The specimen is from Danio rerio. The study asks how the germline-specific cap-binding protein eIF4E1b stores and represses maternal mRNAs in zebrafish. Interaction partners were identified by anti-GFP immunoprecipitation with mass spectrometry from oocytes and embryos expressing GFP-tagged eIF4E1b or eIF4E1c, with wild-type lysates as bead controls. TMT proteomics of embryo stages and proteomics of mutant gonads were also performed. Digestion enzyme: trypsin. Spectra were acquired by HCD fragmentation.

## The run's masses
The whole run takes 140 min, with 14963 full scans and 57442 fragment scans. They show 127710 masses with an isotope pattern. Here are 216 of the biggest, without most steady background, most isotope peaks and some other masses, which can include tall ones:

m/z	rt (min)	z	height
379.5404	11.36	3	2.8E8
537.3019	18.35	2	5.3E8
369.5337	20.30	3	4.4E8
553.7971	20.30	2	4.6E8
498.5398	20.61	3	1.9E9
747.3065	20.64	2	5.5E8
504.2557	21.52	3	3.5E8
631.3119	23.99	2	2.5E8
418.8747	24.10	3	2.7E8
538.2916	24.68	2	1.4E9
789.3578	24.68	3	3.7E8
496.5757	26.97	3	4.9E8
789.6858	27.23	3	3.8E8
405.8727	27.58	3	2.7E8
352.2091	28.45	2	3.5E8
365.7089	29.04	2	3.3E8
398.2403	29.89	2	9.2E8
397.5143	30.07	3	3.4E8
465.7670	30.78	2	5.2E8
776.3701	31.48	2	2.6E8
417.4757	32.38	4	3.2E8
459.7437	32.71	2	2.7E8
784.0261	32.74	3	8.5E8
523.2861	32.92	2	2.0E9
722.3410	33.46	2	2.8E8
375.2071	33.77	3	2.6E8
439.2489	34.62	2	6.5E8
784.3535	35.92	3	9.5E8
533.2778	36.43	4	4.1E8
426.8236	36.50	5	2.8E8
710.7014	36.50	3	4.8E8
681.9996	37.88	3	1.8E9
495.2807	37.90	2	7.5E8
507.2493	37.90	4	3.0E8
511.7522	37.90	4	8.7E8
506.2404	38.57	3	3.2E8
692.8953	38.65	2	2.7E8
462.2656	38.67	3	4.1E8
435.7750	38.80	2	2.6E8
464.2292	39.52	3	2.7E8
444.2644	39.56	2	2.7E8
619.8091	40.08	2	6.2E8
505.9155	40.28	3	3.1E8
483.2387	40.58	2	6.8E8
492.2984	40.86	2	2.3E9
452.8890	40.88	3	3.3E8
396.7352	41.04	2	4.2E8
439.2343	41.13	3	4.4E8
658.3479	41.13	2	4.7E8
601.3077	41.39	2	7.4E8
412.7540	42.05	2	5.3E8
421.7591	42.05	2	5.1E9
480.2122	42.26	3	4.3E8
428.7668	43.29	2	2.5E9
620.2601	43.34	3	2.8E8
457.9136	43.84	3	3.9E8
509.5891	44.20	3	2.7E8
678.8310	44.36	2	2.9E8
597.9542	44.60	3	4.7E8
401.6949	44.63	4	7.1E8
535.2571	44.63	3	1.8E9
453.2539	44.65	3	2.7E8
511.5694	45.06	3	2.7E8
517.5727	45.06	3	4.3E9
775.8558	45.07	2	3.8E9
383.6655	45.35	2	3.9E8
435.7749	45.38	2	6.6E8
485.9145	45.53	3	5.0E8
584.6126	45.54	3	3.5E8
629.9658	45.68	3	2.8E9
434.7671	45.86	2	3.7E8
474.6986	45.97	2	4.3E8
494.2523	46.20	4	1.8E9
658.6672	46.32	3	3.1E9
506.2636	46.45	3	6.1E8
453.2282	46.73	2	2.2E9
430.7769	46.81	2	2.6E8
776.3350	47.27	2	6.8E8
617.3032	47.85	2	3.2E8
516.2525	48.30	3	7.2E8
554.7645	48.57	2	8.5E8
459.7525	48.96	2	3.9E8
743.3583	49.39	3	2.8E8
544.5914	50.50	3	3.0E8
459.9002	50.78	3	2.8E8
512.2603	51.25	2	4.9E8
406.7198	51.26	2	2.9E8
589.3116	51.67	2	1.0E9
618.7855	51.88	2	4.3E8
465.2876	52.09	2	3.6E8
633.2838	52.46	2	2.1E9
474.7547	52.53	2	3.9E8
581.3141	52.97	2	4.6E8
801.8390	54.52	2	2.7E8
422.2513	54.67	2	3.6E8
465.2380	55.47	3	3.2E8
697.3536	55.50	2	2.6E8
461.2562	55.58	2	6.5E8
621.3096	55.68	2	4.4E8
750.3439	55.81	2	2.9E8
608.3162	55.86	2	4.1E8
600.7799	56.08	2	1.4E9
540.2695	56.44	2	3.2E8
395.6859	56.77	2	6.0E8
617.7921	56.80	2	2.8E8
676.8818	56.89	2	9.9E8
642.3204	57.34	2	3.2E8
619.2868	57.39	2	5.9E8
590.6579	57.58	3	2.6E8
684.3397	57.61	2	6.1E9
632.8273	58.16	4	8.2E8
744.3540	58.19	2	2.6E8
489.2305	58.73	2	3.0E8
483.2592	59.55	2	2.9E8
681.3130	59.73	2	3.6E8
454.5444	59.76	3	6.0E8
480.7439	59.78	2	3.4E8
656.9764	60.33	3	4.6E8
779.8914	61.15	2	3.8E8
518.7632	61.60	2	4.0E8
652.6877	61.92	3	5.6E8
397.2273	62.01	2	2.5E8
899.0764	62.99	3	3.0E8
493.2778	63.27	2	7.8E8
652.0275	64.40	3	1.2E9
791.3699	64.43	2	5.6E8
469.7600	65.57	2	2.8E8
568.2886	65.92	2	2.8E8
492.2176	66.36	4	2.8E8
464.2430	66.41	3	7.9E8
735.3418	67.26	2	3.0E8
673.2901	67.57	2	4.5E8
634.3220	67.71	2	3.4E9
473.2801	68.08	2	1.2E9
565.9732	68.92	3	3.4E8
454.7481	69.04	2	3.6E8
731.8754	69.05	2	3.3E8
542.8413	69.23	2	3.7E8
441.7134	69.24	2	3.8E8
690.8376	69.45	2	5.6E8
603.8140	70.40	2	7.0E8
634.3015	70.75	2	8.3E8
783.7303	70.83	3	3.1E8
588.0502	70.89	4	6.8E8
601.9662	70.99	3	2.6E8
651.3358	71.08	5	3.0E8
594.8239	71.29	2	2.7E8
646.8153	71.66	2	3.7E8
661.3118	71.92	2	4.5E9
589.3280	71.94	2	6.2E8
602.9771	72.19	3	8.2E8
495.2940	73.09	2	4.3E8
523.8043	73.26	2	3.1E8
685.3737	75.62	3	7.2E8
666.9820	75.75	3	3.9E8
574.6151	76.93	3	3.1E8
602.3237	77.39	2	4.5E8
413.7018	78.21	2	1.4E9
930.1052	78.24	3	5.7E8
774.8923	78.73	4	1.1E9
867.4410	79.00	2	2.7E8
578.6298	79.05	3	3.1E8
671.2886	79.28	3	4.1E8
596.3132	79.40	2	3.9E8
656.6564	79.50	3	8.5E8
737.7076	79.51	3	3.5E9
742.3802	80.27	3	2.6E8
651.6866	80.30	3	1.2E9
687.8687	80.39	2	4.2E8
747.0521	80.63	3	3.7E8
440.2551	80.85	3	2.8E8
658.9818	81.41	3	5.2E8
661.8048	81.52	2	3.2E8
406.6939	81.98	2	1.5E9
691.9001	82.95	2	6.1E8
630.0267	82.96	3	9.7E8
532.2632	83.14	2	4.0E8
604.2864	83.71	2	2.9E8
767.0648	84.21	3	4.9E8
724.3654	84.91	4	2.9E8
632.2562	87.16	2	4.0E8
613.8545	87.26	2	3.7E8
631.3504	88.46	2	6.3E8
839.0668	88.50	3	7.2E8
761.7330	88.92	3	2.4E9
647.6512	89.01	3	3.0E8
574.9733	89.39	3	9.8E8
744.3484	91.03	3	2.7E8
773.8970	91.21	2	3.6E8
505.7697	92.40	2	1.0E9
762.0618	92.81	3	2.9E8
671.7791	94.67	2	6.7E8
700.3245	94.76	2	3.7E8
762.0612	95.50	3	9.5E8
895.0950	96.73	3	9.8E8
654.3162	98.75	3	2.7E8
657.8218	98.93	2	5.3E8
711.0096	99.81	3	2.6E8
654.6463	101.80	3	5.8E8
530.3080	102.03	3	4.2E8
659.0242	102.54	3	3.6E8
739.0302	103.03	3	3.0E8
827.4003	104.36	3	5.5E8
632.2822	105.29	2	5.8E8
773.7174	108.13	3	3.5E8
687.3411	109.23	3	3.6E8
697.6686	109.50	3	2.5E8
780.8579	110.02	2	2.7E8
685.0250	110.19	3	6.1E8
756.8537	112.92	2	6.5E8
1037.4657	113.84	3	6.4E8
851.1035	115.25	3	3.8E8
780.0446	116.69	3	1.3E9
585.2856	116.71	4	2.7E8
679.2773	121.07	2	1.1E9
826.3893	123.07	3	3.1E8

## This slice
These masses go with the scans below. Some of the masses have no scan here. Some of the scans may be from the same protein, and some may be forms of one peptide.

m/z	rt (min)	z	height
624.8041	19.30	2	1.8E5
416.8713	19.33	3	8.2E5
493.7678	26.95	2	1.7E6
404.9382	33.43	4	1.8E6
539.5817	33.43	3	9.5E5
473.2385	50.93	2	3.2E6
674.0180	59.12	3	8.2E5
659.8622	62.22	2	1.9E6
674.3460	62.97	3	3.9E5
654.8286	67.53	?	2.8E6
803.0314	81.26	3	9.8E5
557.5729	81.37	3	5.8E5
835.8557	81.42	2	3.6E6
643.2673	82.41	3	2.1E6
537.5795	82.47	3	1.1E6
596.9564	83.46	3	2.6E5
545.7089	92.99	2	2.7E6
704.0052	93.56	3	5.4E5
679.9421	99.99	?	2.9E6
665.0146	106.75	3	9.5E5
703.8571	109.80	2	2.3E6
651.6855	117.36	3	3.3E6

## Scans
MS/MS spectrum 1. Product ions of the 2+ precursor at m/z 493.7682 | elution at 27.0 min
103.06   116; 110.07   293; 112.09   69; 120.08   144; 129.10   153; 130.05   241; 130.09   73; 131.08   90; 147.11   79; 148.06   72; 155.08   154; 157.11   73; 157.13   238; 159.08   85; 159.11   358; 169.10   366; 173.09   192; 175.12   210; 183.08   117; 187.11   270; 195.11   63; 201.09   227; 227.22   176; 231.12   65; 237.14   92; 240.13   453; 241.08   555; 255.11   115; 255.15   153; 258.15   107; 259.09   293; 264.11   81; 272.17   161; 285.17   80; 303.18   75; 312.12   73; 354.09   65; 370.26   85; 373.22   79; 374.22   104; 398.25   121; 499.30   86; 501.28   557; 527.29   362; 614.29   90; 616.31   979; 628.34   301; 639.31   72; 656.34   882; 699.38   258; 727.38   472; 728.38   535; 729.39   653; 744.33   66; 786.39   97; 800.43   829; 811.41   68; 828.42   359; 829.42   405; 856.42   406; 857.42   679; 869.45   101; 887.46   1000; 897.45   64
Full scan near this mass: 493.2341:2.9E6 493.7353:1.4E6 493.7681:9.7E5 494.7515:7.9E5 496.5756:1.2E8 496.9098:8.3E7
Likeliest peptide: VSAIDQTPR
Reliability: 0.99
From: Thymopoietin a (tmpoa, Q5RGX4)
Ion assignments:
mz,ion
887.46,y8+
616.31,y5+
800.43,y7+
729.39,y6+
501.28,y4+
240.13,b3-H2O+
169.10,b2-H2O+
159.11,a2+
187.11,b2+
175.12,y1+
272.17,y2+
255.15,y2-NH3+
258.15,b3+
869.45,y8-H2O+
373.22,y3+
157.11,y1-H2O+
112.09,immonium R-NH3

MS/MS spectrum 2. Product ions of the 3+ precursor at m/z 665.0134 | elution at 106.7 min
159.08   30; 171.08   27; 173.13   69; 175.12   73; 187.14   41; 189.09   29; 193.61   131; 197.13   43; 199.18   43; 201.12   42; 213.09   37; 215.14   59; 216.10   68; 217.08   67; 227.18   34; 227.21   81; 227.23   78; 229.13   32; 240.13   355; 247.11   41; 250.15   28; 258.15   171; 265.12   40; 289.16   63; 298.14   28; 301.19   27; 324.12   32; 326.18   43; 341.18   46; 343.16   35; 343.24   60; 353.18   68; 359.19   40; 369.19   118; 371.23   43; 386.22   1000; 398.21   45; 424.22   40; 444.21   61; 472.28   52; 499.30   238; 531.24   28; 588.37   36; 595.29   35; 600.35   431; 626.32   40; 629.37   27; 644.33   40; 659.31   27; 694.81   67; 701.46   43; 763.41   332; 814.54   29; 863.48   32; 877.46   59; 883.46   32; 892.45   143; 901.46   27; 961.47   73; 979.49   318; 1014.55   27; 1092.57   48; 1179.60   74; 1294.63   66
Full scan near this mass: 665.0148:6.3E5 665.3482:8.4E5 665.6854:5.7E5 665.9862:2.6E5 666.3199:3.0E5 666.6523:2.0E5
Likeliest peptide: GSLITGGLDSLSEYTLPGGR
Reliability: 0.99
From: Zinc finger CCCH-type-containing 7Bb (zc3h7bb, E7F4T4)
Ion assignments:
mz,ion
386.22,y4+
600.35,y6+
240.13,b3-H2O+
763.41,y7+
979.49,y9+
499.30,y5+
258.15,b3+
892.45,y8+
193.61,y4++
369.19,y4-NH3+
1179.60,y11+
175.12,y1+
961.47,y9-H2O+
173.13,int. SL-CO
216.10,int. TGG
217.08,int. SE
1294.63,y12+
289.16,y3+
343.24,a4+
215.14,int. IT
472.28,b5+
1092.57,y10+
199.18,int. LI-CO
197.13,int. IT-H2O
371.23,b4+
201.12,int. SL
187.14,int. IT-CO
247.11,int. YT-H2O
265.12,int. YT
343.16,int. GGLD
227.18,int. LI
883.46,b10-H2O+
159.08,int. TG
189.09,int. SE-CO
250.15,y5++
1014.55,b11+
901.46,b10+

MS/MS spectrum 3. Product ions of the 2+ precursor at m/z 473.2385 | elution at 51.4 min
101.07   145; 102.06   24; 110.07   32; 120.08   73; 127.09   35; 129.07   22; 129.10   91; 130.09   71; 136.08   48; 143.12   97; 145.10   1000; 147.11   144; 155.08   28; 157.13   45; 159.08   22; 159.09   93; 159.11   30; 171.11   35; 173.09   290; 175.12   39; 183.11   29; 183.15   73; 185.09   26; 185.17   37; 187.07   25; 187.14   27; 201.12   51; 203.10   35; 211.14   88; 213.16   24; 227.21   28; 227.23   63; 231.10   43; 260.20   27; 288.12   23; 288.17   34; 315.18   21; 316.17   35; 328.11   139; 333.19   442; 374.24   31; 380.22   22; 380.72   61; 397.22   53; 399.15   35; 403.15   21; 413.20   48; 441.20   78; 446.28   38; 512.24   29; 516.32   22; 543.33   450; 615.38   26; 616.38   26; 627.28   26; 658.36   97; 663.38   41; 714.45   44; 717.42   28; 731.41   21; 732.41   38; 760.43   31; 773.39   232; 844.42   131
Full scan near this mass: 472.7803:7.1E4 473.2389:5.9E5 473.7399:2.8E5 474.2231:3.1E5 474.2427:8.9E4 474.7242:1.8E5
Likeliest peptide: TADDPIWK
Reliability: 0.99
From: Zinc finger CCCH-type-containing 7Bb (zc3h7bb, E7F4T4)
Ion assignments:
mz,ion
145.10,a2+
543.33,y4+
333.19,y2+
173.09,b2+
773.39,y6+
147.11,y1+
328.11,int. DDP
844.42,y7+
658.36,y5+
159.09,immonium W
129.10,y1-H2O+
211.14,int. PI
441.20,int. DDPI
183.15,int. PI-CO
130.09,y1-NH3+
397.22,int. PIW
446.28,y3+
316.17,y2-NH3+
399.15,int. ADDP
155.08,b2-H2O+
187.07,int. AD
288.12,b3+
159.08,int. AD-CO
403.15,b4+
315.18,y2-H2O+

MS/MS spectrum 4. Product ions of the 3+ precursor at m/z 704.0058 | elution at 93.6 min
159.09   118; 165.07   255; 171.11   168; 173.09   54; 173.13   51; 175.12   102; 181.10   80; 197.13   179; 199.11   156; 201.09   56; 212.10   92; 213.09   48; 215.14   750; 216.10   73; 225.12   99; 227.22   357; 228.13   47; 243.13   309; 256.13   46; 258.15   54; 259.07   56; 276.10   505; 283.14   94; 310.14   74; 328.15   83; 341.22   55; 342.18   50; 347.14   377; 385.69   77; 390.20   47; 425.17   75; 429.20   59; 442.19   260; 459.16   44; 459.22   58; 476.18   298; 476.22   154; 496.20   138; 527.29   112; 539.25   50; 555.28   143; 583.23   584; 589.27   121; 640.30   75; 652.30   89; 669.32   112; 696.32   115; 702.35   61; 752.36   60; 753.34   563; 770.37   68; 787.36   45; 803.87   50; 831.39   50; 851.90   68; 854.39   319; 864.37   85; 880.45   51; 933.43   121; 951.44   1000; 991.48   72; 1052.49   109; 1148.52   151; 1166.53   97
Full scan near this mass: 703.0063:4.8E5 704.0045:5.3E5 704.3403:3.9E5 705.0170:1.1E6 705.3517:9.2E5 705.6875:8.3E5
Likeliest peptide: EIFPTENLNTPTGISATC[+45.9877]R
Reliability: 0.90
From: Thymopoietin a (tmpoa, Q5RGX4)
Ion assignments:
mz,ion
951.44,y9+
215.14,a2+
583.23,y5+
753.34,y7+
854.39,y8+
243.13,b2+
442.19,int. PTEN
171.11,int. GI
199.11,int. PT
476.22,y9++
1148.52,y11-H2O+
555.28,int. PTENL
496.20,y4+
933.43,y9-H2O+
696.32,y6+
527.29,int. PTGISA
669.32,int. PTENLN
1052.49,y10+
175.12,y1+
225.12,b2-H2O+
1166.53,y11+
328.15,int. PTE
181.10,int. PT-H2O
425.17,y3+
310.14,int. PTE-H2O
216.10,int. NT
851.90,y16-H2O++
173.09,int. AT
258.15,int. GIS
342.18,int. NLN
831.39,b7+
803.87,y15-NH3++
213.09,y3++
390.20,b3+
228.13,int. NL
256.13,int. PTG

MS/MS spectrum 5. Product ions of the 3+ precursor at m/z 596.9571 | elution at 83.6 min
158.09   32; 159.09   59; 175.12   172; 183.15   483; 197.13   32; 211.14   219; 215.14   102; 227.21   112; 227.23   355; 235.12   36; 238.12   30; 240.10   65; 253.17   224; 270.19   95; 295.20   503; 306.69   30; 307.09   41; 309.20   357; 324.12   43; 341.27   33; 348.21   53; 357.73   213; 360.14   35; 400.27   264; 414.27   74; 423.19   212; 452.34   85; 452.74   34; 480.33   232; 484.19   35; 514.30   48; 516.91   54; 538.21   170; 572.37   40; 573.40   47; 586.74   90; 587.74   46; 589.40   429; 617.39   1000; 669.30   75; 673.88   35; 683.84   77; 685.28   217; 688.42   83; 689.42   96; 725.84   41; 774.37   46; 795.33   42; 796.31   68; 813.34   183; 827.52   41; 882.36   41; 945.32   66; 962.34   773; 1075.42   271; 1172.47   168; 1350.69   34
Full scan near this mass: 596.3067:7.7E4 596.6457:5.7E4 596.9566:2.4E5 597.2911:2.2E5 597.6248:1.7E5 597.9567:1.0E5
Likeliest peptide: IRPLHPLC[+45.9877]QFDVC[+45.9877]R
Reliability: 0.90
From: Zinc finger CCCH-type-containing 7Bb (zc3h7bb, E7F4T4)
Ion assignments:
mz,ion
617.39,b5+
962.34,y7+
183.15,int. PL-CO
589.40,a5+
309.20,b5++
1075.42,y8+
480.33,b4+
253.17,b2-NH3+
211.14,int. PL
685.28,y5+
357.73,b6++
423.19,y3+
813.34,y6+
175.12,y1+
538.21,y4+
1172.47,y9+
270.19,b2+
586.74,y9++
452.34,a4+
683.84,b11++
414.27,b7++
796.31,y6-NH3+
945.32,y7-NH3+
348.21,int. PLH
324.12,y2+
795.33,y6-H2O+
827.52,b7+
307.09,y2-NH3+
235.12,int. HP
360.14,int. PLC[+45.9877]
158.09,y1-NH3+

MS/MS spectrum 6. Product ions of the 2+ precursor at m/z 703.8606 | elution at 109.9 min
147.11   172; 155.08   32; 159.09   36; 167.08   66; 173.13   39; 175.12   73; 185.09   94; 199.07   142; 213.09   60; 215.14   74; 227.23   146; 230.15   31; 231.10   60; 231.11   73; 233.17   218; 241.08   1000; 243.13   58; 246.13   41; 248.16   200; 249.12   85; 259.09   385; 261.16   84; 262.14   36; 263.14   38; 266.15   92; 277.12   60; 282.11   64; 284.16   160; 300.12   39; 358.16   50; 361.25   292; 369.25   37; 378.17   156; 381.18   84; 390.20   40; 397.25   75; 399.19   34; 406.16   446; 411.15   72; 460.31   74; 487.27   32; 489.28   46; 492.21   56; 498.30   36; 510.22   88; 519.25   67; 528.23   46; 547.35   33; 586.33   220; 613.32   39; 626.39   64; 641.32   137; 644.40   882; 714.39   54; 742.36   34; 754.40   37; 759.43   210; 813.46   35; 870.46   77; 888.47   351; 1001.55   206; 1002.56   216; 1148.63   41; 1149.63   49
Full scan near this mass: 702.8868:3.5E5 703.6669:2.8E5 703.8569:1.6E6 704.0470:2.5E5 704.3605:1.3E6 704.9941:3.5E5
Likeliest peptide: [Acetyl]-SEFLEDPSVLTK
Reliability: 0.99
From: Thymopoietin a (tmpoa, Q5RGX4)
Ion assignments:
mz,ion
241.08,b2-H2O+
644.40,y6+
406.16,b3+
259.09,b2+
888.47,y8+
361.25,y3+
233.17,int. FL-CO
1002.56,y9+ isotope
759.43,y7+
1001.55,y9+
248.16,y2+
147.11,y1+
284.16,int. PSV
378.17,a3+
185.09,int. PS
266.15,int. PSV-H2O
249.12,int. EF-CO
261.16,int. FL
870.46,y8-H2O+
397.25,int. PSVL
460.31,y4+
215.14,int. LT
519.25,b4+
167.08,int. PS-H2O
282.11,int. DPS-H2O
626.39,y6-H2O+
277.12,int. EF
213.09,int. DP
231.10,a2+
243.13,int. LE
358.16,int. LED
1149.63,y10+ isotope
1148.63,y10+
390.20,int. EFL
300.12,int. DPS
498.30,int. PSVLT
399.19,int. DPSV
547.35,y5+
230.15,y2-H2O+

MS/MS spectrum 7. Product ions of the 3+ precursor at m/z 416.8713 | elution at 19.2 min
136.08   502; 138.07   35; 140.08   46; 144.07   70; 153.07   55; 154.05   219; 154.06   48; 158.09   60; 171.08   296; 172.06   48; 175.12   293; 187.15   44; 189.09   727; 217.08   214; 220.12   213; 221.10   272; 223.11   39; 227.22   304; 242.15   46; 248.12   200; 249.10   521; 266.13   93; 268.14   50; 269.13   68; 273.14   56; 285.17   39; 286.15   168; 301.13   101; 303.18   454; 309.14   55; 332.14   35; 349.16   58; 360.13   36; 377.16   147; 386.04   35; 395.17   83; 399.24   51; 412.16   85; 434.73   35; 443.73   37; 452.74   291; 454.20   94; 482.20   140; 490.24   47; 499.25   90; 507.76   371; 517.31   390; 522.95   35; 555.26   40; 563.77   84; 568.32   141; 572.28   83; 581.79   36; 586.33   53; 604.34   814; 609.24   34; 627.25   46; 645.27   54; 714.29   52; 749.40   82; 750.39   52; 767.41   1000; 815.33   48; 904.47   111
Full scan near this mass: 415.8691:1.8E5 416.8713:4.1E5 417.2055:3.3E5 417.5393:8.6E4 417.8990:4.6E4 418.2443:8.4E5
Likeliest peptide: SEQHYSTLQR
Reliability: 0.99
From: Calcium homeostasis modulator protein 5 (calhm5.1, A4FUN9)
Ion assignments:
mz,ion
767.41,y6+
604.34,y5+
189.09,a2+
136.08,immonium Y
303.18,y2+
517.31,y4+
507.76,y8-H2O++
175.12,y1+
452.74,y7++
217.08,b2+
286.15,y2-NH3+
377.16,int. EQH-H2O
482.20,b4+
904.47,y7+
301.13,int. HY
454.20,a4+
266.13,int. QH
572.28,y9-H2O++
395.17,int. EQH
749.40,y6-H2O+
158.09,y1-NH3+
273.14,int. HY-CO
645.27,b5+
586.33,y5-H2O+
714.29,b6-H2O+
399.24,y3-NH3+
815.33,b7-H2O+
242.15,int. LQ
627.25,b5-H2O+
285.17,y2-H2O+
443.73,y7-H2O++

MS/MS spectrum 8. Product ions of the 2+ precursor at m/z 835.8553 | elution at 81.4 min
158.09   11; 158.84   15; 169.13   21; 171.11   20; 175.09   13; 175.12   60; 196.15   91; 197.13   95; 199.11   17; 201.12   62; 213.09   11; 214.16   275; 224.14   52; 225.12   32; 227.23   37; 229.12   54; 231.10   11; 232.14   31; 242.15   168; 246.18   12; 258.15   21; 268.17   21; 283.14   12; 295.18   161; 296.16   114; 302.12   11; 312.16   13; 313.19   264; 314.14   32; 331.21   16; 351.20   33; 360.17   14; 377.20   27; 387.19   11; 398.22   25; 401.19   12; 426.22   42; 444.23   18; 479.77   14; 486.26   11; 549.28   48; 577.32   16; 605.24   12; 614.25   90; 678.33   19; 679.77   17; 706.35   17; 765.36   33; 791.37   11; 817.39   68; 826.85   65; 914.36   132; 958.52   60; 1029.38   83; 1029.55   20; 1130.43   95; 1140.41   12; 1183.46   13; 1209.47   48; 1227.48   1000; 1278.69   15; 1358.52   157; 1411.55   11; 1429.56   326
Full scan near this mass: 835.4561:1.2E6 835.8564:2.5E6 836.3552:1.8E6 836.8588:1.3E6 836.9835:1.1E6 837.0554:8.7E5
Likeliest peptide: QIAMPTDC[+45.9877]SESMVGR
Reliability: 0.90
From: Zinc finger CCCH-type-containing 7Bb (zc3h7bb, E7F4T4)
Ion assignments:
mz,ion
1227.48,y11+
1429.56,y13+
214.16,a2+
313.19,b3+
242.15,b2+
295.18,b3-H2O+
1358.52,y12+
914.36,y8+
296.16,b3-NH3+
1130.43,y10+
614.25,y11++
1029.38,y9+
826.85,precursor-H2O++
175.12,y1+
224.14,b2-H2O+
549.28,y5+
426.22,b4-H2O+
765.36,y7+
314.14,int. PTD
225.12,b2-NH3+
232.14,y2+
171.11,int. PT-CO
678.33,y6+
444.23,b4+
199.11,int. PT
679.77,y12++
331.21,y3+
605.24,y11-H2O++
401.19,int. AMPT
158.09,y1-NH3+
1411.55,y13-H2O+

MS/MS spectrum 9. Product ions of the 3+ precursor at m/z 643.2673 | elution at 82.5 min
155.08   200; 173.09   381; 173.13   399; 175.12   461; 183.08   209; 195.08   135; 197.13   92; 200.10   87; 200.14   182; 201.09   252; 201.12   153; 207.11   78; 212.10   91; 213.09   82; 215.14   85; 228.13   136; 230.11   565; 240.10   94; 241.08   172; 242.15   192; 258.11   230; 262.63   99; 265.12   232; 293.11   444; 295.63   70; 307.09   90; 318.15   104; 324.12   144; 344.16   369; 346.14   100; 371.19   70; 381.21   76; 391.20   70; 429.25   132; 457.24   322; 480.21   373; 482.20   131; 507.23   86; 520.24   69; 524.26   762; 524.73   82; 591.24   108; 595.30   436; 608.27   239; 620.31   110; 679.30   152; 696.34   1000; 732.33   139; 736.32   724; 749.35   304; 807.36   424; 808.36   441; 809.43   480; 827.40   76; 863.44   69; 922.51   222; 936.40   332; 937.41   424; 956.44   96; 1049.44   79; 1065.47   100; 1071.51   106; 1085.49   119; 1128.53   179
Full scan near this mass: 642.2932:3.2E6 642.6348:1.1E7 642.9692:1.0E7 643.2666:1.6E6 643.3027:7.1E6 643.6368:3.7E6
Likeliest peptide: EAYEC[+45.9877]GTGC[+45.9877]LLTAPHDR
Reliability: 0.90
From: Zinc finger CCCH-type-containing 7Bb (zc3h7bb, E7F4T4)
Ion assignments:
mz,ion
696.34,y6+
524.26,y4+
809.43,y7+
175.12,y1+
595.30,y5+
173.09,a2+
201.09,b2+
922.51,y8+
183.08,b2-H2O+
1128.53,y10+
1071.51,y9+
346.14,b3-H2O+
262.63,y4++
507.23,y4-NH3+

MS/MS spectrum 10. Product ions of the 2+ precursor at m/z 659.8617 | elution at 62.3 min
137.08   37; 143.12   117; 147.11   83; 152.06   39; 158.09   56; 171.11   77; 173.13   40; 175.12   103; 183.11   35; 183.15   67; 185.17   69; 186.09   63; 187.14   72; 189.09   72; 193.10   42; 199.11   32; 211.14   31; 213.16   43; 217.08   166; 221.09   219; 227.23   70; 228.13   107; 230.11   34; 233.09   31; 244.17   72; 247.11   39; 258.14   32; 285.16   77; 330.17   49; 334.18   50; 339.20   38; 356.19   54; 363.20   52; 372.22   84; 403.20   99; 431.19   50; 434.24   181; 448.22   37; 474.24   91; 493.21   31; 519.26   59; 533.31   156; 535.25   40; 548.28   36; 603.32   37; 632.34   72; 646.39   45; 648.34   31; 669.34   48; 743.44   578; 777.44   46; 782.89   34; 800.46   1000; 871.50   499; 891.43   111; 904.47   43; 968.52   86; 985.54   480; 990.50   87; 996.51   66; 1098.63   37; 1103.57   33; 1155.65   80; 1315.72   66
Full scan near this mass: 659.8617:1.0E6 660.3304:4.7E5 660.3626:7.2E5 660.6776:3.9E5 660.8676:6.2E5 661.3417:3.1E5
Likeliest peptide: YGLNAGPIVASTR
Reliability: 0.99
From: Thymopoietin a (tmpoa, Q5RGX4)
Ion assignments:
mz,ion
800.46,y8+
743.44,y7+
871.50,y9+
985.54,y10+
221.09,b2+
434.24,y4+
533.31,y5+
143.12,int. GL-CO
228.13,int. LN
175.12,y1+
968.52,y10-NH3+
372.22,y7++
1155.65,y12+
285.16,int. GLN
171.11,int. GL
189.09,int. ST
185.17,int. IV-CO
183.15,int. PI-CO
186.09,int. NA
519.26,b5+
158.09,y1-NH3+
356.19,int. GLNA
363.20,y3+
431.19,b4-NH3+
334.18,b3+
646.39,y6+
213.16,int. IV
193.10,a2+
339.20,int. AGPI
448.22,b4+
1098.63,y11+
258.14,int. VAS
211.14,int. PI

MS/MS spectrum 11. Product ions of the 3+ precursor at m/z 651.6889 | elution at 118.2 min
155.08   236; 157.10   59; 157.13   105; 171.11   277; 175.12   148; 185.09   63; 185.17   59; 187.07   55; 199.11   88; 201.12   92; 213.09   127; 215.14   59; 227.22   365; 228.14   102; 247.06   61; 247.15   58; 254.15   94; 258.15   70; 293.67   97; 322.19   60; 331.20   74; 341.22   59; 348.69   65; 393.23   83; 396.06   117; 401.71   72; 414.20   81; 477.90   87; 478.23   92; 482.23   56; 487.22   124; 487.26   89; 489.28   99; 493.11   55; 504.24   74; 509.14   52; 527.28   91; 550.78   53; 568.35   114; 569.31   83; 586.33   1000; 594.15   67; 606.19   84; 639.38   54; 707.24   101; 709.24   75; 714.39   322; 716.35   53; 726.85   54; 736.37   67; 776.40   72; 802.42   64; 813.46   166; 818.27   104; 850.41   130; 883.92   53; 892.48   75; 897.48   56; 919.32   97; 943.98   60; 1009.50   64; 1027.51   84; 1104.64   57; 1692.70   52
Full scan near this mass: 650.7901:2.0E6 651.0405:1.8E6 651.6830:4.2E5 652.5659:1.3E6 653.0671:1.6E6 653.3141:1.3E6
Likeliest peptide: no reliable match

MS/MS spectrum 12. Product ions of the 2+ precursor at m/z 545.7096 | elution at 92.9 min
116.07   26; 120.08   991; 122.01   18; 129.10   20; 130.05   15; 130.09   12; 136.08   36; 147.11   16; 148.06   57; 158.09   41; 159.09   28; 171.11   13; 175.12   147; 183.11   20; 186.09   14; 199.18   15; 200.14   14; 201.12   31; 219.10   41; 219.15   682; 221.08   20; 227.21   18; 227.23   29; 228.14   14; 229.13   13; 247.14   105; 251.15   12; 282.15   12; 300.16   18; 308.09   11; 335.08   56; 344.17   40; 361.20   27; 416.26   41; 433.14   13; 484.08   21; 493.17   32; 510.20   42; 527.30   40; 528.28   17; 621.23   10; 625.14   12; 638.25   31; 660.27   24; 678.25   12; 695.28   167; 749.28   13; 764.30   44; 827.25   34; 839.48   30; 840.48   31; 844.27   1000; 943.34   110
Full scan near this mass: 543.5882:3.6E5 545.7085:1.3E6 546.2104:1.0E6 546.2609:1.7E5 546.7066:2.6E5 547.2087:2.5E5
Likeliest peptide: FVC[+45.9877]GQC[+45.9877]WR
Reliability: 0.90
From: Zinc finger CCCH-type-containing 7Bb (zc3h7bb, E7F4T4)
Ion assignments:
mz,ion
844.27,y6+
120.08,immonium F
219.15,a2+
695.28,y5+
175.12,y1+
943.34,y7+
247.14,b2+
335.08,int. C[+45.9877]GQ
510.20,y3+
158.09,y1-NH3+
344.17,y2-NH3+
827.25,y6-NH3+
493.17,y3-NH3+
638.25,y4+
159.09,immonium W
361.20,y2+
484.08,int. C[+45.9877]GQC[+45.9877]
186.09,int. GQ
678.25,y5-NH3+
621.23,y4-NH3+

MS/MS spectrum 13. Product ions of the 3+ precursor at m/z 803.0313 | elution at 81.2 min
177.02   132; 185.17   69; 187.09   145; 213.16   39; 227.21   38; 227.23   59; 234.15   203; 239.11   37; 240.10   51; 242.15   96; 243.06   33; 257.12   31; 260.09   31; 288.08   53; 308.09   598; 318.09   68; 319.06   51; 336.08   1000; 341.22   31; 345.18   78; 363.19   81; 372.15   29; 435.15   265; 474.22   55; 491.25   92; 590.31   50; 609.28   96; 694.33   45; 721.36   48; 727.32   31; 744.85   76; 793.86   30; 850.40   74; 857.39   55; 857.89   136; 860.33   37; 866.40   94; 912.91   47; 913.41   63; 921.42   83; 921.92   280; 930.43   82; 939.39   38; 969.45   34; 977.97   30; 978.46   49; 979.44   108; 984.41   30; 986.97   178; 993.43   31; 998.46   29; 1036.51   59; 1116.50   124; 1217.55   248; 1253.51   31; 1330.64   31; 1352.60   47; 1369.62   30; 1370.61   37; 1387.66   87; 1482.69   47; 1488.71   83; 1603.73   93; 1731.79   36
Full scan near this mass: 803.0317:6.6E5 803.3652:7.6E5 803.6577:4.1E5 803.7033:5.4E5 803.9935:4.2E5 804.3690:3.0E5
Likeliest peptide: C[+45.9877]WVLQQDTGITHEEMVQESK
Reliability: 0.90
From: Zinc finger CCCH-type-containing 7Bb (zc3h7bb, E7F4T4)
Ion assignments:
mz,ion
336.08,b2+
308.09,a2+
921.92,y16-NH3++
435.15,b3+
1217.55,y10+
234.15,y2+
986.97,y17++
857.89,y15-NH3++
1116.50,y9+
979.44,y8+
609.28,y10++
242.15,int. LQ
866.40,y15++
1603.73,y14+
491.25,y4+
1387.66,y12+
1488.71,y13+
921.42,y16-H2O++
930.43,y16++
363.19,y3+
345.18,y3-H2O+
744.85,y13++
850.40,y7+
185.17,int. VL-CO
1036.51,y18++
474.22,y4-NH3+
857.39,y15-H2O++
590.31,y5+
978.46,y17-NH3++
721.36,y6+
694.33,y12++
213.16,int. VL
239.11,int. TH
1731.79,y15+
257.12,int. QQ
341.22,int. VLQ
1330.64,y11+
977.97,y17-H2O++
793.86,y14-NH3++
372.15,int. QQD

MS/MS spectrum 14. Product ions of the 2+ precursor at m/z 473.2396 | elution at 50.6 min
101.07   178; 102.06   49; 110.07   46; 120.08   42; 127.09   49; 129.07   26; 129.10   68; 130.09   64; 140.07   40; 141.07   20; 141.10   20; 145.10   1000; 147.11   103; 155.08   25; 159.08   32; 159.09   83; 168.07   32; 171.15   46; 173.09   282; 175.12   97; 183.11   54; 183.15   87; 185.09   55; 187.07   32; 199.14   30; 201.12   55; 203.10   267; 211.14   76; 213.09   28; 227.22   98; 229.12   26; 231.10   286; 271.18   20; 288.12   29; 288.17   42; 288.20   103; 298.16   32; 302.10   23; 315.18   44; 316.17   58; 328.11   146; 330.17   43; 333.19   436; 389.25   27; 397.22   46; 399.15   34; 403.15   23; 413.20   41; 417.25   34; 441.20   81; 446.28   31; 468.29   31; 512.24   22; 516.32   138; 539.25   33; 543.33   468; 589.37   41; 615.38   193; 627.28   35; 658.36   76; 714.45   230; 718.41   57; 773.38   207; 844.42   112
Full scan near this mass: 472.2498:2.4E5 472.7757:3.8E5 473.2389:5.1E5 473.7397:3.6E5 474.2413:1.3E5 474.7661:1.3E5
Same precursor as scan 3. Shared peaks include scan 3's b4+, y1+, y2+, y3+, y4+, y5+, y6+ and y7+.
Likeliest peptide: TADDPIWK
Reliability: 0.99
From: Zinc finger CCCH-type-containing 7Bb (zc3h7bb, E7F4T4)
Ion assignments:
mz,ion
145.10,a2+
543.33,y4+
333.19,y2+
173.09,b2+
773.38,y6+
328.11,int. DDP
844.42,y7+
147.11,y1+
183.15,int. PI-CO
159.09,immonium W
441.20,int. DDPI
658.36,y5+
211.14,int. PI
129.10,y1-H2O+
130.09,y1-NH3+
316.17,y2-NH3+
185.09,int. DP-CO
397.22,int. PIW
315.18,y2-H2O+
399.15,int. ADDP
159.08,int. AD-CO
187.07,int. AD
446.28,y3+
288.12,b3+
213.09,int. DP
155.08,b2-H2O+
302.10,int. ADD
403.15,b4+
Probable co-eluting peptide: TEVVVELR (2+), giving y1+ 175.12, b2+ 231.10, y2+ 288.20, b3+ 330.17, y3+ 417.25, y4+ 516.32, y5+ 615.38, y6+ 714.45

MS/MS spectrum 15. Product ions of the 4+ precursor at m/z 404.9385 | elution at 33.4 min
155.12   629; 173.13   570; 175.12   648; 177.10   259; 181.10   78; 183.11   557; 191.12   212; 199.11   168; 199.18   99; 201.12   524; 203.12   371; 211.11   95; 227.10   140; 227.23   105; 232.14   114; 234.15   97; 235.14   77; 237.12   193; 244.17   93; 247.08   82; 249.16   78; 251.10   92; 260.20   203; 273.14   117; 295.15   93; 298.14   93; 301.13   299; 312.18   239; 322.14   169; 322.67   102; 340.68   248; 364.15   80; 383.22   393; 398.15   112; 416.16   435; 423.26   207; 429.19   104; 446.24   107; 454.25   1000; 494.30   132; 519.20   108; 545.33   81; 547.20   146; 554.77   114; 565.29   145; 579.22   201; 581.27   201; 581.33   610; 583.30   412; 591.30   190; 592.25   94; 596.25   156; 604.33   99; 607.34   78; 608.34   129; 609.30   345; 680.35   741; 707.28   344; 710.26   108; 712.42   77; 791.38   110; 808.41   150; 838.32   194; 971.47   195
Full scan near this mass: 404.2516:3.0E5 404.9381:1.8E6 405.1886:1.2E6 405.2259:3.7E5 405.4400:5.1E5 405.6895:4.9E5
Likeliest peptide: VMDYHYQPEAAHR
Reliability: 0.99
From: Zinc finger CCCH-type-containing 7Bb (zc3h7bb, E7F4T4)
Ion assignments:
mz,ion
454.25,y4+
680.35,y6+
175.12,y1+
416.16,int. DYH
583.30,y5+
383.22,y3+
203.12,a2+
340.68,y6++
312.18,y2+
579.22,int. DYHY
971.47,y8+
808.41,y7+
547.20,int. MDYH
565.29,y5-H2O+
554.77,y9++
791.38,y7-NH3+
429.19,int. HYQ
592.25,int. YHYQ
295.15,y2-NH3+
298.14,int. PEA

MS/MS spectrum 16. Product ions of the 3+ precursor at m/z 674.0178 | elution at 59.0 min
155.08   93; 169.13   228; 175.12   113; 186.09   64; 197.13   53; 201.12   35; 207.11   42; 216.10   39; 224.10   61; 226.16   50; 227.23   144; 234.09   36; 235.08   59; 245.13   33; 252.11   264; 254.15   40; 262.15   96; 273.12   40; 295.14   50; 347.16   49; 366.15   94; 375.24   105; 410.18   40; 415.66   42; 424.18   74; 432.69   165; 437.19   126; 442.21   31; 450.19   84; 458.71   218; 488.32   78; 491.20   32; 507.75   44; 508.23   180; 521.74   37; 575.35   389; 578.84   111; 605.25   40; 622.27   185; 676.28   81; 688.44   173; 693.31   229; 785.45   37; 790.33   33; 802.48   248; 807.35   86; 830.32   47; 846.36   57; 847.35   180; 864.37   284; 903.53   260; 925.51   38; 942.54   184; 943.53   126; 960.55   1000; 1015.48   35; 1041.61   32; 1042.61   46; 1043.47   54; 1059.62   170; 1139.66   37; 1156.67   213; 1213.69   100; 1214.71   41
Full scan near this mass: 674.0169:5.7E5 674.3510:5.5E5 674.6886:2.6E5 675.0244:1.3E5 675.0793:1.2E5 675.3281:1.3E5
Likeliest peptide: NHNAANANGPVGTNLSLLSR
Reliability: 0.99
From: Zinc finger CCCH-type-containing 7Bb (zc3h7bb, E7F4T4)
Ion assignments:
mz,ion
960.55,y9+
575.35,y5+
864.37,b9+
252.11,b2+
903.53,y8+
802.48,y7+
693.31,b7+
169.13,int. PV-CO
1156.67,y11+
622.27,b6+
942.54,y9-H2O+
847.35,b9-NH3+
508.23,b5+
688.44,y6+
1059.62,y10+
432.69,b9++
437.19,b4+
943.53,y9-NH3+
175.12,y1+
578.84,y11++
375.24,y3+
1213.69,y12+
262.15,y2+
366.15,b3+
155.08,int. GP
807.35,b8+
676.28,b7-NH3+
488.32,y4+
424.18,b9-NH3++
186.09,int. NA
235.08,b2-NH3+
846.36,b9-H2O+
1043.47,b11-NH3+
197.13,int. PV
347.16,b7++
273.12,int. GTN
254.15,int. GPV
605.25,b6-NH3+
216.10,int. TN
785.45,y7-NH3+
521.74,b11-H2O++
201.12,int. LS
245.13,y2-NH3+
790.33,b8-NH3+
1041.61,y10-H2O+
491.20,b5-NH3+

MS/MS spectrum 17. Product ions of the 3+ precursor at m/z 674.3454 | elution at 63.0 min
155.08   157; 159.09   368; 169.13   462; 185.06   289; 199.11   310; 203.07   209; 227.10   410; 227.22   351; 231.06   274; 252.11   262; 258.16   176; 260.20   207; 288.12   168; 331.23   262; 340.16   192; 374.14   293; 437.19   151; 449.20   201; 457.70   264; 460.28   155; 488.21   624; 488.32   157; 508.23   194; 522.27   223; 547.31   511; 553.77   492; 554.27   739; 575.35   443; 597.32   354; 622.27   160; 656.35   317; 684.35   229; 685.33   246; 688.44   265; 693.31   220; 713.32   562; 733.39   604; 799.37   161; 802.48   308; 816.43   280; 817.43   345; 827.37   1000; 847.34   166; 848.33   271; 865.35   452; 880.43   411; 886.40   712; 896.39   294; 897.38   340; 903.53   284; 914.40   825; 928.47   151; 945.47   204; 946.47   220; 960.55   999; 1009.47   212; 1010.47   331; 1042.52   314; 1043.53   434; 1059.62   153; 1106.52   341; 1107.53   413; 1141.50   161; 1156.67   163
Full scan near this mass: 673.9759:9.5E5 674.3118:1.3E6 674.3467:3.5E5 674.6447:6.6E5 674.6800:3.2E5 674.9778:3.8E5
Compared with scan 16, this peptide measures about 0.98 Da heavier. Recurring here: scan 16's y4+, y5+, y6+, y7+, y8+, y9+, y10+ and y11+. Shifted by that mass: scan 16's b9+ to 865.35.
Likeliest peptide: NHNAANAN[Deamidated]GPVGTNLSLLSR
Reliability: 0.90
From: Zinc finger CCCH-type-containing 7Bb (zc3h7bb, E7F4T4)
Ion assignments:
mz,ion
960.55,y9+
865.35,b9+
575.35,y5+
656.35,y13-NH3++
802.48,y7+
903.53,y8+
848.33,b9-NH3+
688.44,y6+
252.11,b2+
693.31,b7+
508.23,b5+
847.34,b9-H2O+
1156.67,y11+
622.27,b6+
488.32,y4+
1059.62,y10+
437.19,b4+

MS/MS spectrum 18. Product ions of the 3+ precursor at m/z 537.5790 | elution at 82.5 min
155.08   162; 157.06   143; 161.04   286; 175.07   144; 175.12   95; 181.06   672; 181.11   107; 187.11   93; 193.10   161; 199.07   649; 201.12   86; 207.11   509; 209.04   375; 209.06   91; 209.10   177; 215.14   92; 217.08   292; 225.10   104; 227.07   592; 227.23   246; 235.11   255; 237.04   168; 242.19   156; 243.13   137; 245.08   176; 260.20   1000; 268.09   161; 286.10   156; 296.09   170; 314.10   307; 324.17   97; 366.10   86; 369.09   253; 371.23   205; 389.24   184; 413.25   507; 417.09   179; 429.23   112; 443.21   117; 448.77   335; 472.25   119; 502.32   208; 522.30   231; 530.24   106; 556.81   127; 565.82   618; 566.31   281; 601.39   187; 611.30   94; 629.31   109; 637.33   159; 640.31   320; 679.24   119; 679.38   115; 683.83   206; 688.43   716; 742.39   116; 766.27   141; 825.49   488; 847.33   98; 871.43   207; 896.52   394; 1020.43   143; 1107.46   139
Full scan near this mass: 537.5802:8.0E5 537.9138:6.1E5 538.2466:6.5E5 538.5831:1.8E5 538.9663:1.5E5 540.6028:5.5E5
Likeliest peptide: EDSC[+45.9877]SFAHSVIELK
Reliability: 0.90
From: Zinc finger CCCH-type-containing 7Bb (zc3h7bb, E7F4T4)
Ion assignments:
mz,ion
260.20,y2+
688.43,y6+
565.82,y10++
227.07,b2-H2O+
207.11,int. SF-CO
413.25,y7++
825.49,y7+
896.52,y8+
209.04,int. SC[+45.9877]-CO
448.77,y8++
640.31,y11++
314.10,b3-H2O+
217.08,a2+
235.11,int. SF
522.30,y9++
502.32,y4+
683.83,y12++
371.23,y3-H2O+
601.39,y5+
389.24,y3+
209.10,int. AH
245.08,b2+
237.04,int. SC[+45.9877]
242.19,y2-H2O+
243.13,int. IE
556.81,y10-H2O++
443.21,int. SFAH
429.23,int. SVIE
181.11,int. AH-CO
225.10,int. HS
324.17,int. HSV
187.11,int. SV
215.14,int. IE-CO

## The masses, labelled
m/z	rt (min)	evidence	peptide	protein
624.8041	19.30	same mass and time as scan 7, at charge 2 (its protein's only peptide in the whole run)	SEQHYSTLQR	calhm5.1 (rests on one peptide)
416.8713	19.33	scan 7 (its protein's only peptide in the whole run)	SEQHYSTLQR	calhm5.1 (rests on one peptide)
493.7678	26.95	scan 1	VSAIDQTPR	tmpoa
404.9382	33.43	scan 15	VMDYHYQPEAAHR	zc3h7bb
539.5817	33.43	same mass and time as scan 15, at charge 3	VMDYHYQPEAAHR	zc3h7bb
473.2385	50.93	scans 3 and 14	TADDPIWK	zc3h7bb
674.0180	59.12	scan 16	NHNAANANGPVGTNLSLLSR	zc3h7bb
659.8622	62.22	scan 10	YGLNAGPIVASTR	tmpoa
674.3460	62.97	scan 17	NHNAANAN[Deamidated]GPVGTNLSLLSR	zc3h7bb
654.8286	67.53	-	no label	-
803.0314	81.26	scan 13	C[+45.9877]WVLQQDTGITHEEMVQESK	zc3h7bb
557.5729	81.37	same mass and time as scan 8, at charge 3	QIAMPTDC[+45.9877]SESMVGR	zc3h7bb
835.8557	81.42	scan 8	QIAMPTDC[+45.9877]SESMVGR	zc3h7bb
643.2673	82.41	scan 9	EAYEC[+45.9877]GTGC[+45.9877]LLTAPHDR	zc3h7bb
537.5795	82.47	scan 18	EDSC[+45.9877]SFAHSVIELK	zc3h7bb
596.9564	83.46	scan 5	IRPLHPLC[+45.9877]QFDVC[+45.9877]R	zc3h7bb
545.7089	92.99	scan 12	FVC[+45.9877]GQC[+45.9877]WR	zc3h7bb
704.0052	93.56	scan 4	EIFPTENLNTPTGISATC[+45.9877]R	tmpoa
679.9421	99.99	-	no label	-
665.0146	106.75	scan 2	GSLITGGLDSLSEYTLPGGR	zc3h7bb
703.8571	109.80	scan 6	[Acetyl]-SEFLEDPSVLTK	tmpoa
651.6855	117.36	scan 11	no label	-

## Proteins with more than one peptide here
- Scans 1, 4, 6 and 10: 4 peptides of Thymopoietin a (tmpoa, Q5RGX4). These scans cover residues 2-13, 110-122, 534-542 and 551-569 of its 685 residues.
- Scans 2, 3, 5, 8, 9, 12, 13, 14, 15, 16, 17 and 18: 10 peptides of Zinc finger CCCH-type-containing 7Bb (zc3h7bb, E7F4T4). These scans cover residues 137-153, 377-396, 407-426, 450-462, 474-481, 619-632, 642-675, 748-755 and 881-895 of its 904 residues.